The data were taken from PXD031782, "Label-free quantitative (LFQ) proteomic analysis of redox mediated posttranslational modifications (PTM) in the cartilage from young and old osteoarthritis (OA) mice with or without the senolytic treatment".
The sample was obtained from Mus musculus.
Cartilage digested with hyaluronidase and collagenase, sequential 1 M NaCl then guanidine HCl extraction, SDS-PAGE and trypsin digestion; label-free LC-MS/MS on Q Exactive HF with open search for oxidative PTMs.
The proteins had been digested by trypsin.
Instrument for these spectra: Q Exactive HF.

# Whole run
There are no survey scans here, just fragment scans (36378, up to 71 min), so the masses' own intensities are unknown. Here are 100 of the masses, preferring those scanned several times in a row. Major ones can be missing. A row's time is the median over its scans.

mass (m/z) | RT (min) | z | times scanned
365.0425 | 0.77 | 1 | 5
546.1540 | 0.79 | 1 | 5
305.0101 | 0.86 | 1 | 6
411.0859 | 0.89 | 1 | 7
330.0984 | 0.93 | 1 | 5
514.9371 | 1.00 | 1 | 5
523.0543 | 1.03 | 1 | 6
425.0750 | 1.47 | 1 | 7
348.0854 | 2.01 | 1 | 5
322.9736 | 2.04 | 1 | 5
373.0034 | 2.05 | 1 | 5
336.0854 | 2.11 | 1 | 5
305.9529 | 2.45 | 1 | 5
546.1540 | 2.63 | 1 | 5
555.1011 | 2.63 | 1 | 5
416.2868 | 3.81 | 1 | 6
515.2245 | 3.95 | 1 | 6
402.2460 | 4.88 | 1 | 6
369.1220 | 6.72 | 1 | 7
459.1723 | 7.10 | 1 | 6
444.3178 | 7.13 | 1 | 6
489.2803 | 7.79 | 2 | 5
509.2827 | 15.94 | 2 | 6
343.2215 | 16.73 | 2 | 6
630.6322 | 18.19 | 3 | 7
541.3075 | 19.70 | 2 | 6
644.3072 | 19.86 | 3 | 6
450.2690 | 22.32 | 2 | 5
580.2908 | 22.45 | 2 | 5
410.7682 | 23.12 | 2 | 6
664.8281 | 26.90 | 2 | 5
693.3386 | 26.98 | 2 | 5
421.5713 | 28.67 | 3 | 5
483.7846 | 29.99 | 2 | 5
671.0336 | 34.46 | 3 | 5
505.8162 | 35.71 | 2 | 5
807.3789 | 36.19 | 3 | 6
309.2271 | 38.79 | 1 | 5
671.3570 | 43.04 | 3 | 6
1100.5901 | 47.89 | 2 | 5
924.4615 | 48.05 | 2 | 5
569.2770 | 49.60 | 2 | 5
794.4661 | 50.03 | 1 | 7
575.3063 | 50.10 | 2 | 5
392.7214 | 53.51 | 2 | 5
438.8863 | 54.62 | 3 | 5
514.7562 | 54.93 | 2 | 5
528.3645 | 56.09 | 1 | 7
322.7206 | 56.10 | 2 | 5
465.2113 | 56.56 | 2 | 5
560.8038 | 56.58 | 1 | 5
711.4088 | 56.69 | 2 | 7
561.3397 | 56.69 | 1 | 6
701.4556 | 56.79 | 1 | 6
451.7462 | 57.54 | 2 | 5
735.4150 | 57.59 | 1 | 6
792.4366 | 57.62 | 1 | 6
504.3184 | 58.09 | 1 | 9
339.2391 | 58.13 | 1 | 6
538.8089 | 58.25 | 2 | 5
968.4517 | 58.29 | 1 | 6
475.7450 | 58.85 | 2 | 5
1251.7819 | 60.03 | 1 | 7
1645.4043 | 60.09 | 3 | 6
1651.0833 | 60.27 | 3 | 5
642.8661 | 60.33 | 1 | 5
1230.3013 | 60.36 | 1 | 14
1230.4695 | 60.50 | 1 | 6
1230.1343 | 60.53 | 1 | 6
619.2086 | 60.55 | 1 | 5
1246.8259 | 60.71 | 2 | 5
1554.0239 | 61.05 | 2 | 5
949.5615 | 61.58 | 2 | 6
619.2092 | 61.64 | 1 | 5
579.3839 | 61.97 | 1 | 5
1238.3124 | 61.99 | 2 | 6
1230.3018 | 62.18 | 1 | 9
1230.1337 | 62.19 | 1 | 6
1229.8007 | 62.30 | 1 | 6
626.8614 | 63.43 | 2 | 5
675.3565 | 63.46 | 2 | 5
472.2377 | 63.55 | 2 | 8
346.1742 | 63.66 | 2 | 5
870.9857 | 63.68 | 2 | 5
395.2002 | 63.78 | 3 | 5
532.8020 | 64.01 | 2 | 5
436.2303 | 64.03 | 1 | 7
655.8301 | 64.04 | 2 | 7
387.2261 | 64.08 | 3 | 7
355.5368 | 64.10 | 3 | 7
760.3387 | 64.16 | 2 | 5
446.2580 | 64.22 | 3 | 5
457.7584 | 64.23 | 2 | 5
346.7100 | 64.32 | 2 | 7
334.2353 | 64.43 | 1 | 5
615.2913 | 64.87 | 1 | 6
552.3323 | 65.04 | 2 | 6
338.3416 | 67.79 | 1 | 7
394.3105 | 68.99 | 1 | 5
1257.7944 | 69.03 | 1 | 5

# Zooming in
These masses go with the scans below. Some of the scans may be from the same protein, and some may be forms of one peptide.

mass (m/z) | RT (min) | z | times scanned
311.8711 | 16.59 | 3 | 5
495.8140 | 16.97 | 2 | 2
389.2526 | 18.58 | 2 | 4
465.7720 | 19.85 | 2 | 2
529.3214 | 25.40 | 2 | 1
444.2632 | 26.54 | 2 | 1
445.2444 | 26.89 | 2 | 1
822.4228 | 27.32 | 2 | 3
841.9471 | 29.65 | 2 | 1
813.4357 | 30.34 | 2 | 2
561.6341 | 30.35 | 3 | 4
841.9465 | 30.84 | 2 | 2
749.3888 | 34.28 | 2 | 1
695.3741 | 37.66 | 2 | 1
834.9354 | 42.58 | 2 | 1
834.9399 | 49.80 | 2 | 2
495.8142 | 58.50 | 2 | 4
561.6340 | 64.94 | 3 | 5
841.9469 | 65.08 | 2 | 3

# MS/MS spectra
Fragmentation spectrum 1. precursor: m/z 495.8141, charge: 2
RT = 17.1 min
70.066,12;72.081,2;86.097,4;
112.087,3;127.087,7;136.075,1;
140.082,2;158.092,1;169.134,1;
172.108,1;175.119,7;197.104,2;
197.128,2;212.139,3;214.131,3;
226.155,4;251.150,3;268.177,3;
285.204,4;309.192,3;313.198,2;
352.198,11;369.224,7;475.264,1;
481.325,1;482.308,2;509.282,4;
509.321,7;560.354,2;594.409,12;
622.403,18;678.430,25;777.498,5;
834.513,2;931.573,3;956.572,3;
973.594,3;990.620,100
Ranked matches:
- (+57.02)-RVPVIPPR | 85%
Source protein: Prolargin (Prelp, Q9JK53)
Ion assignments: 175.119 (y1+), 369.224 (y3+), 482.308 (y4+), 678.430 (y6+), 777.498 (y7+), 214.131 (b1+), 313.198 (b2+), 509.321 (b4+), 622.403 (b5+), 158.092 (y1-NH3+), 352.198 (y3-NH3+), 285.204 (a2+), 481.325 (a4+), 594.409 (a5+), 990.620 (p+), 169.134 (int VP-CO), 197.128 (int VP), 70.066 (immonium P), 72.081 (immonium V), 86.097 (immonium L/I), 112.087 (immonium R-NH3)

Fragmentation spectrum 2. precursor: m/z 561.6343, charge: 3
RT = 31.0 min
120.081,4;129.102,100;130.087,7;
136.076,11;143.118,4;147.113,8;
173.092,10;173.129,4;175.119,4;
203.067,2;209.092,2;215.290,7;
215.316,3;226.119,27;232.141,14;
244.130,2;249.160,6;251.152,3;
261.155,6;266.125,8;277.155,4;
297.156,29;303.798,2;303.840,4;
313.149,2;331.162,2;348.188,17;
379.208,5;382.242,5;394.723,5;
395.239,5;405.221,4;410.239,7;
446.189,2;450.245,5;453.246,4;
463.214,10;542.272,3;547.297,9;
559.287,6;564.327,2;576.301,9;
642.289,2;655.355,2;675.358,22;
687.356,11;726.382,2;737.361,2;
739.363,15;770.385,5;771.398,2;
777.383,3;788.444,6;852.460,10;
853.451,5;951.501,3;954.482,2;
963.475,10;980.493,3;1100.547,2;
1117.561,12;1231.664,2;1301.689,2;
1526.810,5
Ranked matches:
- (+57.02)-VPQAIHQLYLDSNK | 85%
Source protein: Prolargin (Prelp, Q9JK53)
Ion assignments: 147.113 (y1+), 261.155 (y2+), 348.188 (y3+), 463.214 (y4+), 576.301 (y5+), 739.363 (y6+), 852.460 (y7+), 980.493 (y8+), 1117.561 (y9+), 559.287 (y9++), 1301.689 (y11+), 1526.810 (y13+), 453.246 (b4+), 130.087 (y1-NH3+), 244.130 (y2-NH3+), 331.162 (y3-NH3+), 446.189 (y4-NH3+), 963.475 (y8-NH3+), 1100.547 (y9-NH3+), 129.102 (a1+), 203.067 (int DS), 226.119 (int PQ), 249.160 (int LY-CO), 251.152 (int IH), 266.125 (int HQ), 277.155 (int LY), 297.156 (int PQA), 379.208 (int IHQ), 410.239 (int PQAI), 450.245 (int QAIH), 542.272 (int HQLY), 547.297 (int PQAIH), 675.358 (int PQAIHQ), 136.076 (immonium Y)

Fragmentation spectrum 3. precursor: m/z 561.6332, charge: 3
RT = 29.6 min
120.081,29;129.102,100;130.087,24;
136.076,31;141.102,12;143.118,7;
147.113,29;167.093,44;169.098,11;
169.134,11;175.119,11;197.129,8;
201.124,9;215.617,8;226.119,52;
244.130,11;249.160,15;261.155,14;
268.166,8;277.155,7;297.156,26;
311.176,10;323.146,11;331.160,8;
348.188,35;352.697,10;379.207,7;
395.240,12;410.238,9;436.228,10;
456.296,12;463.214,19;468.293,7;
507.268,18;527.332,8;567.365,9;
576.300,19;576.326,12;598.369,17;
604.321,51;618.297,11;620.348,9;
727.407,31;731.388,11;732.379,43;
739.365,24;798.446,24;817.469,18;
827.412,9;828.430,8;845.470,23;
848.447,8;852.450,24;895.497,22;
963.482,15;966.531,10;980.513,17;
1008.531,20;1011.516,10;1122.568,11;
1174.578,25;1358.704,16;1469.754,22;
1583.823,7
The same precursor as scan 2. A modification may sit on another residue here, which would move the fragments between the two sites. Shared peaks include that scan's y1+, y2+, y3+, y4+, y5+, y6+, y7+ and y8+.
Ranked matches:
- VPQAIH(+57.02)QLYLDSNK | 90%
Source protein: Prolargin (Prelp, Q9JK53)
Ion assignments: 147.113 (y1+), 261.155 (y2+), 348.188 (y3+), 463.214 (y4+), 576.300 (y5+), 739.365 (y6+), 852.450 (y7+), 980.513 (y8+), 1174.578 (y9+), 1358.704 (y11+), 1583.823 (y13+), 197.129 (b2+), 129.102 (y1-H2O+), 130.087 (y1-NH3+), 244.130 (y2-NH3+), 331.160 (y3-NH3+), 963.482 (y8-NH3+), 1469.754 (y12-NH3+), 169.134 (a2+), 297.156 (int PQA), 379.207 (int AIH(+57.02)), 410.238 (int PQAI), 436.228 (int IH(+57.02)Q), 507.268 (int QAIH(+57.02)), 604.321 (int PQAIH(+57.02)), 732.379 (int PQAIH(+57.02)Q), 136.076 (immonium Y)

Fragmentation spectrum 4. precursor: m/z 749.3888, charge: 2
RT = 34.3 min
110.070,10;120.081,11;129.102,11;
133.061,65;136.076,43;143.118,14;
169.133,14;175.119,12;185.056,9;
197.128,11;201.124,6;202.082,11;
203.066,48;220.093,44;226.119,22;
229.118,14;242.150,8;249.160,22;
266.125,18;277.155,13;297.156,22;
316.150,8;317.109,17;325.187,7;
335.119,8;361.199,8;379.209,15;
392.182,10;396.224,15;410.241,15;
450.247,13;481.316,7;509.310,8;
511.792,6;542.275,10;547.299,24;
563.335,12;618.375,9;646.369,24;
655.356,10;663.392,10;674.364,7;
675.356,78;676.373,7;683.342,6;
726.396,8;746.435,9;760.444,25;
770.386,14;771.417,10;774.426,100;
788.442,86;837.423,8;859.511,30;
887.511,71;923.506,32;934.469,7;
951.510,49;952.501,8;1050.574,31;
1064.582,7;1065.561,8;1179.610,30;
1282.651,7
Ranked matches:
- VPQAIHQLYLDSN | 99%
Source protein: Prolargin (Prelp, Q9JK53)
Ion assignments: 133.061 (y1+), 220.093 (y2+), 335.119 (y3+), 197.128 (b2+), 325.187 (b3+), 396.224 (b4+), 509.310 (b5+), 646.369 (b6+), 774.426 (b7+), 887.511 (b8+), 1050.574 (b9+), 202.082 (y2-H2O+), 203.066 (y2-NH3+), 317.109 (y3-H2O+), 674.364 (b12-H2O++), 169.133 (a2+), 481.316 (a5+), 618.375 (a6+), 746.435 (a7+), 859.511 (a8+), 201.124 (int LD-CO), 226.119 (int PQ), 229.118 (int LD), 242.150 (int QL), 249.160 (int LY-CO), 266.125 (int HQ), 277.155 (int LY), 297.156 (int PQA), 316.150 (int LDS), 379.209 (int IHQ), 392.182 (int YLD), 410.241 (int PQAI), 450.247 (int QAIH), 542.275 (int HQLY), 547.299 (int PQAIH), 675.356 (int PQAIHQ), 110.070 (immonium H), 136.076 (immonium Y)

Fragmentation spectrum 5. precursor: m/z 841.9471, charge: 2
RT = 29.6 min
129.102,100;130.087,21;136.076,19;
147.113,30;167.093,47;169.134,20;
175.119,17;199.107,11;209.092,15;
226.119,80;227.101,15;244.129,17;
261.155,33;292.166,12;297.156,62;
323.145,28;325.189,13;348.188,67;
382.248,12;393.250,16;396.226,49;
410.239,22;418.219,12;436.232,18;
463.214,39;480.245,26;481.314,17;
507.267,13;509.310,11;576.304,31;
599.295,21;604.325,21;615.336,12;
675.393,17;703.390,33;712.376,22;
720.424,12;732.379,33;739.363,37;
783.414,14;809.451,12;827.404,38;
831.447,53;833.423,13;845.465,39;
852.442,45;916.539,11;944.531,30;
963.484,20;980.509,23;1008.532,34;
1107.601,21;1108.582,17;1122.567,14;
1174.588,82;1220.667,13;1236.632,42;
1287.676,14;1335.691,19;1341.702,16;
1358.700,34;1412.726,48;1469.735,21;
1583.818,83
The same neutral mass as scan 2, in a different charge state. A modification may sit on another residue here, which would move the fragments between the two sites. Shared peaks include scan 2's y1+, y2+, y3+, y4+, y5+, y6+, y7+ and y8+.
Ranked matches:
- VPQAIH(+57.02)QLYLDSNK | 90%
Source protein: Prolargin (Prelp, Q9JK53)
Ion assignments: 147.113 (y1+), 261.155 (y2+), 348.188 (y3+), 463.214 (y4+), 576.304 (y5+), 739.363 (y6+), 852.442 (y7+), 980.509 (y8+), 1174.588 (y9+), 1287.676 (y10+), 1358.700 (y11+), 1583.818 (y13+), 325.189 (b3+), 396.226 (b4+), 509.310 (b5+), 703.390 (b6+), 831.447 (b7+), 944.531 (b8+), 1107.601 (b9+), 1220.667 (b10+), 1335.691 (b11+), 129.102 (y1-H2O+), 130.087 (y1-NH3+), 244.129 (y2-NH3+), 418.219 (y7-NH3++), 963.484 (y8-NH3+), 1341.702 (y11-NH3+), 1469.735 (y12-NH3+), 783.414 (y13-H2O++), 169.134 (a2+), 481.314 (a5+), 675.393 (a6+), 916.539 (a8+), 833.423 (p-NH3++), 226.119 (int PQ), 297.156 (int PQA), 323.145 (int H(+57.02)Q), 410.239 (int PQAI), 436.232 (int IH(+57.02)Q), 507.267 (int QAIH(+57.02)), 599.295 (int H(+57.02)QLY), 732.379 (int PQAIH(+57.02)Q), 136.076 (immonium Y)

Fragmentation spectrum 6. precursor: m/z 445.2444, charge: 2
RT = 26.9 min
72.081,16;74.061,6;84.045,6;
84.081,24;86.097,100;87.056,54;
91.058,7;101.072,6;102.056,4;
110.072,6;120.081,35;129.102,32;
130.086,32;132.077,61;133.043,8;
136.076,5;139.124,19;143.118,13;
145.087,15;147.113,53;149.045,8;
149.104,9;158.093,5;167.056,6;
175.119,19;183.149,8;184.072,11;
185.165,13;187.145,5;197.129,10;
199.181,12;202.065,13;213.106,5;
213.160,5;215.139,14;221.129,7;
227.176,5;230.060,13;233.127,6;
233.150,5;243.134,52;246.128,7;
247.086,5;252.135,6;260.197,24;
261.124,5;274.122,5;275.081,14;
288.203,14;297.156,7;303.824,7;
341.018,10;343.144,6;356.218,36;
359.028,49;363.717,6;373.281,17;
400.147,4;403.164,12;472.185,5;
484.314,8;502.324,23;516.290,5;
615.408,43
Ranked matches:
- (+57.02)-GC(+57.02)LELIK | 90%
Source protein: C-1-tetrahydrofolate synthase, cytoplasmic (Mthfd1, Q922D8)
Ion assignments: 147.113 (y1+), 260.197 (y2+), 373.281 (y3+), 502.324 (y4+), 615.408 (y5+), 275.081 (b2+), 129.102 (y1-H2O+), 130.086 (y1-NH3+), 484.314 (y4-H2O+), 87.056 (a1+), 247.086 (a2+), 356.218 (int LEL), 403.164 (int C(+57.02)LE), 84.045 (immonium E-H2O), 84.081 (immonium K-NH3), 86.097 (immonium L/I), 102.056 (immonium E), 133.043 (immonium C(cam))

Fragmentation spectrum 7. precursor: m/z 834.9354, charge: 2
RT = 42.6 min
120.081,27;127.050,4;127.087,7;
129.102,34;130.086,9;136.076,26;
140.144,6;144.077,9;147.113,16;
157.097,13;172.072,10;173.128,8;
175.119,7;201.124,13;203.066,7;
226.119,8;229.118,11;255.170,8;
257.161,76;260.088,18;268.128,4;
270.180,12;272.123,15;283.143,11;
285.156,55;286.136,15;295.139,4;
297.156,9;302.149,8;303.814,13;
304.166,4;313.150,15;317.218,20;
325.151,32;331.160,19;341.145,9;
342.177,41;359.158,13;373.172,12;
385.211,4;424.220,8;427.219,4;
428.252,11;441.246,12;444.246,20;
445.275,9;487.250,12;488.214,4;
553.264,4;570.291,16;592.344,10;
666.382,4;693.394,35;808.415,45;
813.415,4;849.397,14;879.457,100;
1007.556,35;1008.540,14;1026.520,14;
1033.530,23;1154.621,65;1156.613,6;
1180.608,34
Ranked matches:
- (+43.01)-LSDGVFKADTFQGLK | 90%
Source protein: Prolargin (Prelp, Q9JK53)
Ion assignments: 147.113 (y1+), 317.218 (y3+), 445.275 (y4+), 592.344 (y5+), 693.394 (y6+), 808.415 (y7+), 879.457 (y8+), 1007.556 (y9+), 1154.621 (y10+), 157.097 (b1+), 359.158 (b3+), 130.086 (y1-NH3+), 428.252 (y4-NH3+), 226.119 (b2-H2O+), 341.145 (b3-H2O+), 129.102 (a1+), 331.160 (a3+), 203.066 (int SD), 260.088 (int SDG), 272.123 (int DGV), 304.166 (int GVF), 120.081 (immonium F)

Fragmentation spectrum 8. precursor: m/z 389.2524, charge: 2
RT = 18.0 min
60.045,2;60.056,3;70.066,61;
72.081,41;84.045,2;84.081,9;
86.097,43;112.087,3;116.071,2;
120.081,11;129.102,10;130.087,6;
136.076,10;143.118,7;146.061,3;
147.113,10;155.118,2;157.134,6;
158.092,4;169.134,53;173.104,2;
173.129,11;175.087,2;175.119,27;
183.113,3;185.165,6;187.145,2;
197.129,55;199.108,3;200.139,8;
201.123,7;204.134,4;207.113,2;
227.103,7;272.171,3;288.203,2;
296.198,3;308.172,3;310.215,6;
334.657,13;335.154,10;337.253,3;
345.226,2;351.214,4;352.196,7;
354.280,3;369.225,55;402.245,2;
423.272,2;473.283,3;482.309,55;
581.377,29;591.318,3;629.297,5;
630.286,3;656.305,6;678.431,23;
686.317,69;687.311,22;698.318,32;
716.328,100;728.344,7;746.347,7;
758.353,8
Relative to scan 1, the neutral mass is about 213.12 Da lighter. Shared peaks include that scan's y1+, y3+, y4+ and y6+. Shifted by that mass: scan 1's b4+ to 296.198 (b3+ here).
Ranked matches:
- VPVIPPR | 99%
Source protein: Prolargin (Prelp, Q9JK53)
Ion assignments: 175.119 (y1+), 272.171 (y2+), 369.225 (y3+), 482.309 (y4+), 581.377 (y5+), 678.431 (y6+), 197.129 (b2+), 296.198 (b3+), 158.092 (y1-NH3+), 351.214 (y3-H2O+), 352.196 (y3-NH3+), 169.134 (a2+), 310.215 (int PVI), 70.066 (immonium P), 72.081 (immonium V), 86.097 (immonium L/I), 112.087 (immonium R-NH3)

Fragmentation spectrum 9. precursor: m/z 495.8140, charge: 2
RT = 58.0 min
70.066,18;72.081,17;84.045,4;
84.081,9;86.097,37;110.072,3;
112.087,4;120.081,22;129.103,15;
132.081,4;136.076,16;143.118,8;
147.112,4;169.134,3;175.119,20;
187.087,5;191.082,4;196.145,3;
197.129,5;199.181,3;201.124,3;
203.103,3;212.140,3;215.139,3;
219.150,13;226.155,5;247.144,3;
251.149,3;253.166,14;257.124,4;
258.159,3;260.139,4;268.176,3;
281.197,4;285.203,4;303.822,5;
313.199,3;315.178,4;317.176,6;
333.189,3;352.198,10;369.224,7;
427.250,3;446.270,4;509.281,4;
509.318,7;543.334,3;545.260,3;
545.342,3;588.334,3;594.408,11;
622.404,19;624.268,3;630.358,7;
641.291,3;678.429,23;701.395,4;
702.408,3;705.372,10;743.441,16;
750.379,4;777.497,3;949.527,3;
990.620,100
The same precursor as scan 1, but 41 min later. Recurring here: that scan's b2+, b4+, b5+, y1+, y3+, y6+ and y7+.
Ranked matches:
- (+57.02)-RVPVIPPR | 80%
Source protein: Prolargin (Prelp, Q9JK53), if the peptide is right
Ion assignments: 175.119 (y1+), 369.224 (y3+), 678.429 (y6+), 777.497 (y7+), 313.199 (b2+), 509.318 (b4+), 622.404 (b5+), 352.198 (y3-NH3+), 285.203 (a2+), 594.408 (a5+), 990.620 (p+), 70.066 (immonium P), 72.081 (immonium V), 86.097 (immonium L/I), 112.087 (immonium R-NH3)

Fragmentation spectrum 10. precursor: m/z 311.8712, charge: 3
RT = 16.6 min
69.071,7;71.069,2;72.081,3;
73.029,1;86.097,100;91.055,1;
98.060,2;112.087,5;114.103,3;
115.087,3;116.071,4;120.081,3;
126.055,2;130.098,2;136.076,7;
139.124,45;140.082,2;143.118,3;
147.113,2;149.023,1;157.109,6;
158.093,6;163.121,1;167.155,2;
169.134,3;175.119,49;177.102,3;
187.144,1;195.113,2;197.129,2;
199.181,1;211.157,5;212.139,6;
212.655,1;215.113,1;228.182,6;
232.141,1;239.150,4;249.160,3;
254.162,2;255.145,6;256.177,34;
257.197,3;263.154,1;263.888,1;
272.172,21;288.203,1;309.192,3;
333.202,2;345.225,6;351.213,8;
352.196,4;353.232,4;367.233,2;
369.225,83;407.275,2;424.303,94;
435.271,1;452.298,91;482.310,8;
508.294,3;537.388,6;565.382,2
Compared with scan 1, the neutral mass is about 57.02 Da lighter. Recurring here: scan 1's y1+, y3+ and y4+. Shifted by that mass: that scan's b2+ to 256.177, b4+ to 452.298, b5+ to 565.382.
Ranked matches:
- RVPVIPPR | 99%
Source protein: Prolargin (Prelp, Q9JK53)
Ion assignments: 175.119 (y1+), 272.172 (y2+), 369.225 (y3+), 482.310 (y4+), 256.177 (b2+), 353.232 (b3+), 452.298 (b4+), 565.382 (b5+), 157.109 (y1-H2O+), 158.093 (y1-NH3+), 254.162 (y2-H2O+), 255.145 (y2-NH3+), 351.213 (y3-H2O+), 352.196 (y3-NH3+), 239.150 (b2-NH3+), 120.081 (b2-NH3++), 435.271 (b4-NH3+), 228.182 (a2+), 424.303 (a4+), 537.388 (a5+), 169.134 (int VP-CO), 195.113 (int PP), 197.129 (int VP), 72.081 (immonium V), 86.097 (immonium L/I), 112.087 (immonium R-NH3)

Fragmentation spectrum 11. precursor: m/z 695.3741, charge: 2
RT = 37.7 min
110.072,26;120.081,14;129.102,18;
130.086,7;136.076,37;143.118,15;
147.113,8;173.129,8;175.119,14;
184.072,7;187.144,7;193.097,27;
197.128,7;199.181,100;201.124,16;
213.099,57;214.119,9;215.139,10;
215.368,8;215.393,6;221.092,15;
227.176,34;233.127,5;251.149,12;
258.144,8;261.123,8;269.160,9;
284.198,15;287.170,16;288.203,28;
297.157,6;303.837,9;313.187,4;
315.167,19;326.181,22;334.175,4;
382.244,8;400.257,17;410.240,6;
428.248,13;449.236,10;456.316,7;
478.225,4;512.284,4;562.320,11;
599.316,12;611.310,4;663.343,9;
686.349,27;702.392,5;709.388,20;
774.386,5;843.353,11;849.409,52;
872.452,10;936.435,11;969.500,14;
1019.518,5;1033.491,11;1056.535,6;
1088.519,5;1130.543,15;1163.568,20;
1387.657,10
Ranked matches:
- ILGSGIYSSSVLHG | 99%
Source protein: T-complex protein 1 subunit theta (Cct8, P42932)
Ion assignments: 213.099 (y2+), 326.181 (y3+), 512.284 (y5+), 599.316 (y6+), 686.349 (y7+), 849.409 (y8+), 1019.518 (y10+), 1163.568 (y12+), 227.176 (b2+), 284.198 (b3+), 428.248 (b5+), 410.240 (b5-H2O+), 199.181 (a2+), 400.257 (a5+), 251.149 (int LH), 258.144 (int LGS), 315.167 (int LGSG), 334.175 (int GIY), 110.072 (immonium H), 136.076 (immonium Y)

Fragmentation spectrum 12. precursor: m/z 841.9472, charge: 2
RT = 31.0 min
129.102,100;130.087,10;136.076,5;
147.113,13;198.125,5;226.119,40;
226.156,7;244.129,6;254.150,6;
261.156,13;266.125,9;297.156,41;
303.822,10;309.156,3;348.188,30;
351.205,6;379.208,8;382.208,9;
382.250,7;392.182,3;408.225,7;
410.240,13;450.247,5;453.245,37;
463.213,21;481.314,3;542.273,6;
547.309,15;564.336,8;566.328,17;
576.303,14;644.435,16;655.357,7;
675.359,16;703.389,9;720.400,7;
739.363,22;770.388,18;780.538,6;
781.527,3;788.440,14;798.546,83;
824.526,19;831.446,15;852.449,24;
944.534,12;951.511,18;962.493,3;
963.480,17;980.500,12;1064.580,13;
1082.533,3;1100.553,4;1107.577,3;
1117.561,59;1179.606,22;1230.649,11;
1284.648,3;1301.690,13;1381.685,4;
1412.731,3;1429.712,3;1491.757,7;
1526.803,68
The same precursor as scan 5. A modification may sit on another residue here, which would move the fragments between the two sites. Recurring here: scan 5's y1+, y2+, y3+, y4+, y5+, y6+, y7+ and y8+.
Ranked matches:
- (+57.02)-VPQAIHQLYLDSNK | 90%
Source protein: Prolargin (Prelp, Q9JK53)
Ion assignments: 147.113 (y1+), 261.156 (y2+), 348.188 (y3+), 463.213 (y4+), 576.303 (y5+), 739.363 (y6+), 852.449 (y7+), 980.500 (y8+), 1117.561 (y9+), 1230.649 (y10+), 1301.690 (y11+), 1526.803 (y13+), 254.150 (b2+), 382.208 (b3+), 453.245 (b4+), 566.328 (b5+), 703.389 (b6+), 831.446 (b7+), 944.534 (b8+), 130.087 (y1-NH3+), 244.129 (y2-NH3+), 962.493 (y8-H2O+), 963.480 (y8-NH3+), 1100.553 (y9-NH3+), 1284.648 (y11-NH3+), 1412.731 (y12-NH3+), 129.102 (a1+), 226.156 (a2+), 198.125 (int PQ-CO), 226.119 (int PQ), 266.125 (int HQ), 297.156 (int PQA), 379.208 (int IHQ), 392.182 (int YLD), 410.240 (int PQAI), 450.247 (int QAIH), 542.273 (int HQLY), 675.359 (int PQAIHQ), 136.076 (immonium Y)

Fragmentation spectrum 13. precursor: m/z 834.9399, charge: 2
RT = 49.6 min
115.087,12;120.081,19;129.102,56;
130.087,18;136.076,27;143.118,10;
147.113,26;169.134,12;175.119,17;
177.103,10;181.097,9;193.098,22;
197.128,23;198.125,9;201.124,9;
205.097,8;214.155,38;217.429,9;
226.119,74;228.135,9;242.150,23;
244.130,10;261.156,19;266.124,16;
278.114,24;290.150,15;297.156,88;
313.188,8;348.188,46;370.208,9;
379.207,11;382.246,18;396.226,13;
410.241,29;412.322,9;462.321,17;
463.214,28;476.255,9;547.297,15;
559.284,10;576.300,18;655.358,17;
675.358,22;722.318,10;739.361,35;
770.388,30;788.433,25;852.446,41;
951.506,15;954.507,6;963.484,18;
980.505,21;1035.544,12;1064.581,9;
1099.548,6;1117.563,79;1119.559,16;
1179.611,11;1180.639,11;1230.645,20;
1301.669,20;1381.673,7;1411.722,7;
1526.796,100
Relative to scan 3, the neutral mass is about 14.01 Da lighter. Shared peaks include that scan's y1+, y2+, y3+, y4+, y5+, y6+, y7+ and y8+.
Ranked matches:
- (+43.01)-VPQAIHQLYLDSNK | 90%
Source protein: Prolargin (Prelp, Q9JK53)
Ion assignments: 147.113 (y1+), 261.156 (y2+), 348.188 (y3+), 463.214 (y4+), 576.300 (y5+), 739.361 (y6+), 852.446 (y7+), 980.505 (y8+), 1117.563 (y9+), 559.284 (y9++), 1230.645 (y10+), 1301.669 (y11+), 1526.796 (y13+), 547.297 (b9++), 129.102 (y1-H2O+), 130.087 (y1-NH3+), 244.130 (y2-NH3+), 963.484 (y8-NH3+), 1099.548 (y9-H2O+), 1411.722 (y12-H2O+), 115.087 (a1+), 198.125 (int PQ-CO), 214.155 (int QL-CO), 226.119 (int PQ), 242.150 (int QL), 266.124 (int HQ), 297.156 (int PQA), 313.188 (int QAI), 379.207 (int IHQ), 410.241 (int PQAI), 675.358 (int PQAIHQ), 136.076 (immonium Y)

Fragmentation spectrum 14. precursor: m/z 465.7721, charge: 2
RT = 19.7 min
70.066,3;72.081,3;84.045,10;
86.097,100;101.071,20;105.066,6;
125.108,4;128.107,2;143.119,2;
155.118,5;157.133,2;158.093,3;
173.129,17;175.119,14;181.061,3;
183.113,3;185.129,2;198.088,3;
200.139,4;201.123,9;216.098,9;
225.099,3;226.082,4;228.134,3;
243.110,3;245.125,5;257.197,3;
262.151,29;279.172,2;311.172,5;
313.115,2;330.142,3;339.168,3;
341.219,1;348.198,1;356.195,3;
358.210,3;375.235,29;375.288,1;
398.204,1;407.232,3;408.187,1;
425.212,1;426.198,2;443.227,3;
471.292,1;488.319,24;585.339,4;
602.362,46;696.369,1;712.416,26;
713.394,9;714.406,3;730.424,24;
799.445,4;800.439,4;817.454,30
Ranked matches:
- LSQNLISR | 99%
Source protein: Prolargin (Prelp, Q9JK53)
Ion assignments: 175.119 (y1+), 262.151 (y2+), 375.235 (y3+), 488.319 (y4+), 602.362 (y5+), 730.424 (y6+), 817.454 (y7+), 201.123 (b2+), 443.227 (b4+), 158.093 (y1-NH3+), 245.125 (y2-NH3+), 358.210 (y3-NH3+), 471.292 (y4-NH3+), 585.339 (y5-NH3+), 712.416 (y6-H2O+), 713.394 (y6-NH3+), 799.445 (y7-H2O+), 183.113 (b2-H2O+), 311.172 (b3-H2O+), 425.212 (b4-H2O+), 426.198 (b4-NH3+), 173.129 (a2+), 198.088 (int SQ-H2O), 200.139 (int NL-CO), 216.098 (int SQ), 228.134 (int NL), 243.110 (int QN), 330.142 (int SQN), 341.219 (int NLI), 356.195 (int QNL), 84.045 (immonium Q-NH3), 86.097 (immonium L/I), 101.071 (immonium Q)

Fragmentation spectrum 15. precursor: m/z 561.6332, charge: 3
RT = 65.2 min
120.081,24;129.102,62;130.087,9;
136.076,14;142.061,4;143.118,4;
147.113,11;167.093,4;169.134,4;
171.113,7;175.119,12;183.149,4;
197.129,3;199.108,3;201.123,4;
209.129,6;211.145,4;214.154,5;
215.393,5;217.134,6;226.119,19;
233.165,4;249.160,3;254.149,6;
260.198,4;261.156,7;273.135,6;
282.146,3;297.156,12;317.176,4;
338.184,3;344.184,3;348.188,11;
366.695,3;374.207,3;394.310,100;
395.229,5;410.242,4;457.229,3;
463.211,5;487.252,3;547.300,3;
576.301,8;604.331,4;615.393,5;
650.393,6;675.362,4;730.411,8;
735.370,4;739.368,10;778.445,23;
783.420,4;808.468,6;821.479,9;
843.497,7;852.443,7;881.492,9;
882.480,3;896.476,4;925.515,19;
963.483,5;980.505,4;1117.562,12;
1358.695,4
The same precursor as scan 3, but 36 min later. A modification may sit on another residue here, which would move the fragments between the two sites. Shared peaks include that scan's y1+, y2+, y3+, y4+, y5+, y6+, y7+ and y8+.
Ranked matches:
- (+57.02)-VPQAIHQLYLDSNK | 70%
Source protein: Prolargin (Prelp, Q9JK53), if the peptide is right
Ion assignments: 147.113 (y1+), 261.156 (y2+), 348.188 (y3+), 463.211 (y4+), 576.301 (y5+), 739.368 (y6+), 852.443 (y7+), 980.505 (y8+), 1117.562 (y9+), 254.149 (b2+), 130.087 (y1-NH3+), 963.483 (y8-NH3+), 129.102 (a1+), 297.156 (int PQA), 410.242 (int PQAI), 547.300 (int PQAIH), 675.362 (int PQAIHQ), 136.076 (immonium Y)

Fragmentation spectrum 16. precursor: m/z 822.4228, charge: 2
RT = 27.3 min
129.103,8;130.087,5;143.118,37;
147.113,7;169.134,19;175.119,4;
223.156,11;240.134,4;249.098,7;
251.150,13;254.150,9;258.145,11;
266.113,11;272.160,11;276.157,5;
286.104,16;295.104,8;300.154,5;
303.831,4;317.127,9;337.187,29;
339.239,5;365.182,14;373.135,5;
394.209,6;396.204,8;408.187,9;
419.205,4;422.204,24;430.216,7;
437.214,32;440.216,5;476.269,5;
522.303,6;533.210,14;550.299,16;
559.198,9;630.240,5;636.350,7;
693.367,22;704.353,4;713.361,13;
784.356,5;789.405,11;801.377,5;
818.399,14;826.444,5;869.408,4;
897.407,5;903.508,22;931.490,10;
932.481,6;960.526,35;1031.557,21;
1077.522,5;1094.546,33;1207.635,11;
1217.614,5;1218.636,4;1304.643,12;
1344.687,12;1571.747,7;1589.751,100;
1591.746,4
Ranked matches:
- (+57.02)-LEHLYLNNNSIEK | 70%
Source protein: Prolargin (Prelp, Q9JK53), if the peptide is right
Ion assignments: 147.113 (y1+), 276.157 (y2+), 476.269 (y4+), 704.353 (y6+), 818.399 (y7+), 931.490 (y8+), 1094.546 (y9+), 1207.635 (y10+), 1344.687 (y11+), 300.154 (b2+), 437.214 (b3+), 550.299 (b4+), 713.361 (b5+), 826.444 (b6+), 129.103 (y1-H2O+), 130.087 (y1-NH3+), 258.145 (y2-H2O+), 801.377 (y7-NH3+), 1077.522 (y9-NH3+), 419.205 (b3-H2O+), 143.118 (a1+), 272.160 (a2+), 522.303 (a4+)

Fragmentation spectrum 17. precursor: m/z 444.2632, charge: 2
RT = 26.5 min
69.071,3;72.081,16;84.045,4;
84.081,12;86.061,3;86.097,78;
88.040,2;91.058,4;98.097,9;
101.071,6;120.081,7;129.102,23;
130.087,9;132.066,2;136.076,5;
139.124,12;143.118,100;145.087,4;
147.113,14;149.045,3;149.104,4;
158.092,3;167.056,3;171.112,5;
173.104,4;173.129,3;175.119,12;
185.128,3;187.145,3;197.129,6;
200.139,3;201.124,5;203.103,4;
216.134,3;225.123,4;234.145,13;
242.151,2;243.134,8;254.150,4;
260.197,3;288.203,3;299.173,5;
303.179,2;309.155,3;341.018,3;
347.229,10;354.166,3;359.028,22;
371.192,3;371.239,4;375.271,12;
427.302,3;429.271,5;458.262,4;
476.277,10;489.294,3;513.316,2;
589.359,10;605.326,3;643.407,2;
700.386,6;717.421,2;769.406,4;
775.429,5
Ranked matches:
- (+57.02)-LQLELSK | 90%
Source protein: Prelamin-A/C (Lmna, P48678)
Ion assignments: 147.113 (y1+), 234.145 (y2+), 347.229 (y3+), 476.277 (y4+), 589.359 (y5+), 717.421 (y6+), 171.112 (b1+), 299.173 (b2+), 129.102 (y1-H2O+), 130.087 (y1-NH3+), 216.134 (y2-H2O+), 458.262 (y4-H2O+), 700.386 (y6-NH3+), 143.118 (a1+), 173.129 (int LS-CO), 201.124 (int LS), 225.123 (int LE-H2O), 242.151 (int QL), 243.134 (int LE), 371.192 (int QLE), 84.045 (immonium E-H2O), 84.081 (immonium K-NH3), 86.097 (immonium L/I), 101.071 (immonium Q)

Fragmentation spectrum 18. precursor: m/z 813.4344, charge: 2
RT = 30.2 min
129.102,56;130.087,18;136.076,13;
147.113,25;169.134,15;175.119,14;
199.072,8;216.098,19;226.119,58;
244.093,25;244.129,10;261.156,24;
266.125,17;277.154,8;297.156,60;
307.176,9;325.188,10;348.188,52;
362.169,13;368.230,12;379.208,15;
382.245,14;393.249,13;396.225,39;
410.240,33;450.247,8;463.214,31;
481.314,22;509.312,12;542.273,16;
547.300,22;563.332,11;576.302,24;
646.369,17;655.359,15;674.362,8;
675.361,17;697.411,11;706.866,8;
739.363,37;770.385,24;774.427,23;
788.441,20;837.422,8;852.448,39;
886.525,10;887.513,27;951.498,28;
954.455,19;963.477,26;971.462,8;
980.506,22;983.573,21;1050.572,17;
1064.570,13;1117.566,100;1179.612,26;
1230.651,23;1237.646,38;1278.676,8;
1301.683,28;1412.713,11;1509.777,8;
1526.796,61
Relative to scan 3, the neutral mass is about 57.02 Da lighter. The peaks in common include scan 3's y1+, y2+, y3+, y4+, y5+, y6+, y7+ and y8+. Shifted by that mass: scan 3's y9+ to 1117.566, y11+ to 1301.683, y13+ to 1526.796.
Ranked matches:
- VPQAIHQLYLDSNK | 99%
Source protein: Prolargin (Prelp, Q9JK53)
Ion assignments: 147.113 (y1+), 261.156 (y2+), 348.188 (y3+), 463.214 (y4+), 576.302 (y5+), 739.363 (y6+), 852.448 (y7+), 980.506 (y8+), 1117.566 (y9+), 1230.651 (y10+), 1301.683 (y11+), 1526.796 (y13+), 325.188 (b3+), 396.225 (b4+), 509.312 (b5+), 646.369 (b6+), 774.427 (b7+), 887.513 (b8+), 1050.572 (b9+), 1278.676 (b11+), 129.102 (y1-H2O+), 130.087 (y1-NH3+), 244.129 (y2-NH3+), 963.477 (y8-NH3+), 1412.713 (y12-NH3+), 706.866 (y12-NH3++), 1509.777 (y13-NH3+), 307.176 (b3-H2O+), 379.208 (b7-NH3++), 674.362 (b12-H2O++), 169.134 (a2+), 368.230 (a4+), 481.314 (a5+), 226.119 (int PQ), 266.125 (int HQ), 277.154 (int LY), 297.156 (int PQA), 410.240 (int PQAI), 450.247 (int QAIH), 542.273 (int HQLY), 547.300 (int PQAIH), 675.361 (int PQAIHQ), 136.076 (immonium Y)

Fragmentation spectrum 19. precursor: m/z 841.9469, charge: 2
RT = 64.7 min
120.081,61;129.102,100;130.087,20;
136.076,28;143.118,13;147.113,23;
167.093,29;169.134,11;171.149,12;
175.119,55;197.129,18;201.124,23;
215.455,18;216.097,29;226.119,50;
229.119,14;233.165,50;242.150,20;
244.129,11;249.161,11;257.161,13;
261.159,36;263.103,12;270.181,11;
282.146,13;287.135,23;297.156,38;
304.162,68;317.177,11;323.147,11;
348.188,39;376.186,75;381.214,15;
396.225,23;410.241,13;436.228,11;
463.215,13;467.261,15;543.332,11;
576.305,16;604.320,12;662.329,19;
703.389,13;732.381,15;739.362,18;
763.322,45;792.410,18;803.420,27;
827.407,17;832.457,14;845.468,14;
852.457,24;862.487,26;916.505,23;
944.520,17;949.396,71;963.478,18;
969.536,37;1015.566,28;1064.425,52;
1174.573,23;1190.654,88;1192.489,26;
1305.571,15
The same precursor as scan 5, but 35 min later. The peaks in common include that scan's b4+, b6+, y1+, y2+, y3+, y4+, y5+ and y6+.
Ranked matches:
- VPQAIH(+57.02)QLYLDSNK | 75%
Source protein: Prolargin (Prelp, Q9JK53), if the peptide is right
Ion assignments: 147.113 (y1+), 261.159 (y2+), 348.188 (y3+), 463.215 (y4+), 576.305 (y5+), 739.362 (y6+), 792.410 (y13++), 197.129 (b2+), 396.225 (b4+), 703.389 (b6+), 129.102 (y1-H2O+), 130.087 (y1-NH3+), 244.129 (y2-NH3+), 963.478 (y8-NH3+), 169.134 (a2+), 297.156 (int PQA), 410.241 (int PQAI), 436.228 (int IH(+57.02)Q), 604.320 (int PQAIH(+57.02)), 732.381 (int PQAIH(+57.02)Q), 136.076 (immonium Y)

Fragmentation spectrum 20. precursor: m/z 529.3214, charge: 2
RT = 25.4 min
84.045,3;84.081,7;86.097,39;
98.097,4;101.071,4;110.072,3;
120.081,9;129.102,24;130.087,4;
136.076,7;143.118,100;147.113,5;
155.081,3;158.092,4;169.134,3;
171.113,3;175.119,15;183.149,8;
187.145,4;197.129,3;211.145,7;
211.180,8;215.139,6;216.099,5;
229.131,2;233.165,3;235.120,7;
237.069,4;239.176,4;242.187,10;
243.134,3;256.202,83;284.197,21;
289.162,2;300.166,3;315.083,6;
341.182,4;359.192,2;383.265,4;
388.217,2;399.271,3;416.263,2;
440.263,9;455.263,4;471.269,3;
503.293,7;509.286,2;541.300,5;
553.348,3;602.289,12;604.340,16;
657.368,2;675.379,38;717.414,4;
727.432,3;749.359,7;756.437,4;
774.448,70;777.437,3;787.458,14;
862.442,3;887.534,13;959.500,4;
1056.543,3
Ranked matches:
- (+57.02)-LLVATSVAAR | 85%
Source protein: Probable ATP-dependent RNA helicase DDX46 (Ddx46, Q569Z5)
Ion assignments: 175.119 (y1+), 416.263 (y4+), 503.293 (y5+), 604.340 (y6+), 675.379 (y7+), 774.448 (y8+), 887.534 (y9+), 171.113 (b1+), 284.197 (b2+), 383.265 (b3+), 158.092 (y1-NH3+), 229.131 (y2-NH3+), 300.166 (y3-NH3+), 657.368 (y7-H2O+), 756.437 (y8-H2O+), 143.118 (a1+), 256.202 (a2+), 359.192 (int VATS), 86.097 (immonium L/I)

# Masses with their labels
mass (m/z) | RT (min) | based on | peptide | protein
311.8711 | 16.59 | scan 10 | RVPVIPPR | Prelp
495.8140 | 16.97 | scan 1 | (+57.02)-RVPVIPPR | Prelp
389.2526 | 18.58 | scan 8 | VPVIPPR | Prelp
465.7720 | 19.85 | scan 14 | LSQNLISR | Prelp
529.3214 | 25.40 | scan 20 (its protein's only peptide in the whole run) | (+57.02)-LLVATSVAAR | Ddx46 (rests on one peptide)
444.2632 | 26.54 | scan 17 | (+57.02)-LQLELSK | Lmna
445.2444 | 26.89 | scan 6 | (+57.02)-GC(+57.02)LELIK | Mthfd1
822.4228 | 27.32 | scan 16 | (+57.02)-LEHLYLNNNSIEK (uncertain) | Prelp, if the peptide is right
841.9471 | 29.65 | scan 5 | VPQAIH(+57.02)QLYLDSNK | Prelp
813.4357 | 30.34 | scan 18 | VPQAIHQLYLDSNK | Prelp
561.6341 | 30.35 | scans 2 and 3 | VPQAIH(+57.02)QLYLDSNK | Prelp
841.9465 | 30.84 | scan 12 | (+57.02)-VPQAIHQLYLDSNK | Prelp
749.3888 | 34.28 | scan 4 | VPQAIHQLYLDSN | Prelp
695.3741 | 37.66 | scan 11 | ILGSGIYSSSVLHG | Cct8
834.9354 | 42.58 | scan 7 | (+43.01)-LSDGVFKADTFQGLK | Prelp
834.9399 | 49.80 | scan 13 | (+43.01)-VPQAIHQLYLDSNK | Prelp
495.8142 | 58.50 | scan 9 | (+57.02)-RVPVIPPR (uncertain) | Prelp, if the peptide is right
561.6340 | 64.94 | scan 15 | (+57.02)-VPQAIHQLYLDSNK (uncertain) | Prelp, if the peptide is right
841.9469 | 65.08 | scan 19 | VPQAIH(+57.02)QLYLDSNK (uncertain) | Prelp, if the peptide is right

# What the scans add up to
- Scans 1, 2, 3, 4, 5, 7, 8, 10, 12, 13, 14 and 18: 6 peptides of Prolargin (Prelp, Q9JK53). These scans cover residues 92-99, 174-181, 203-217 and 236-249 of its 378 residues. Scans 9, 15, 16 and 19 may belong here too.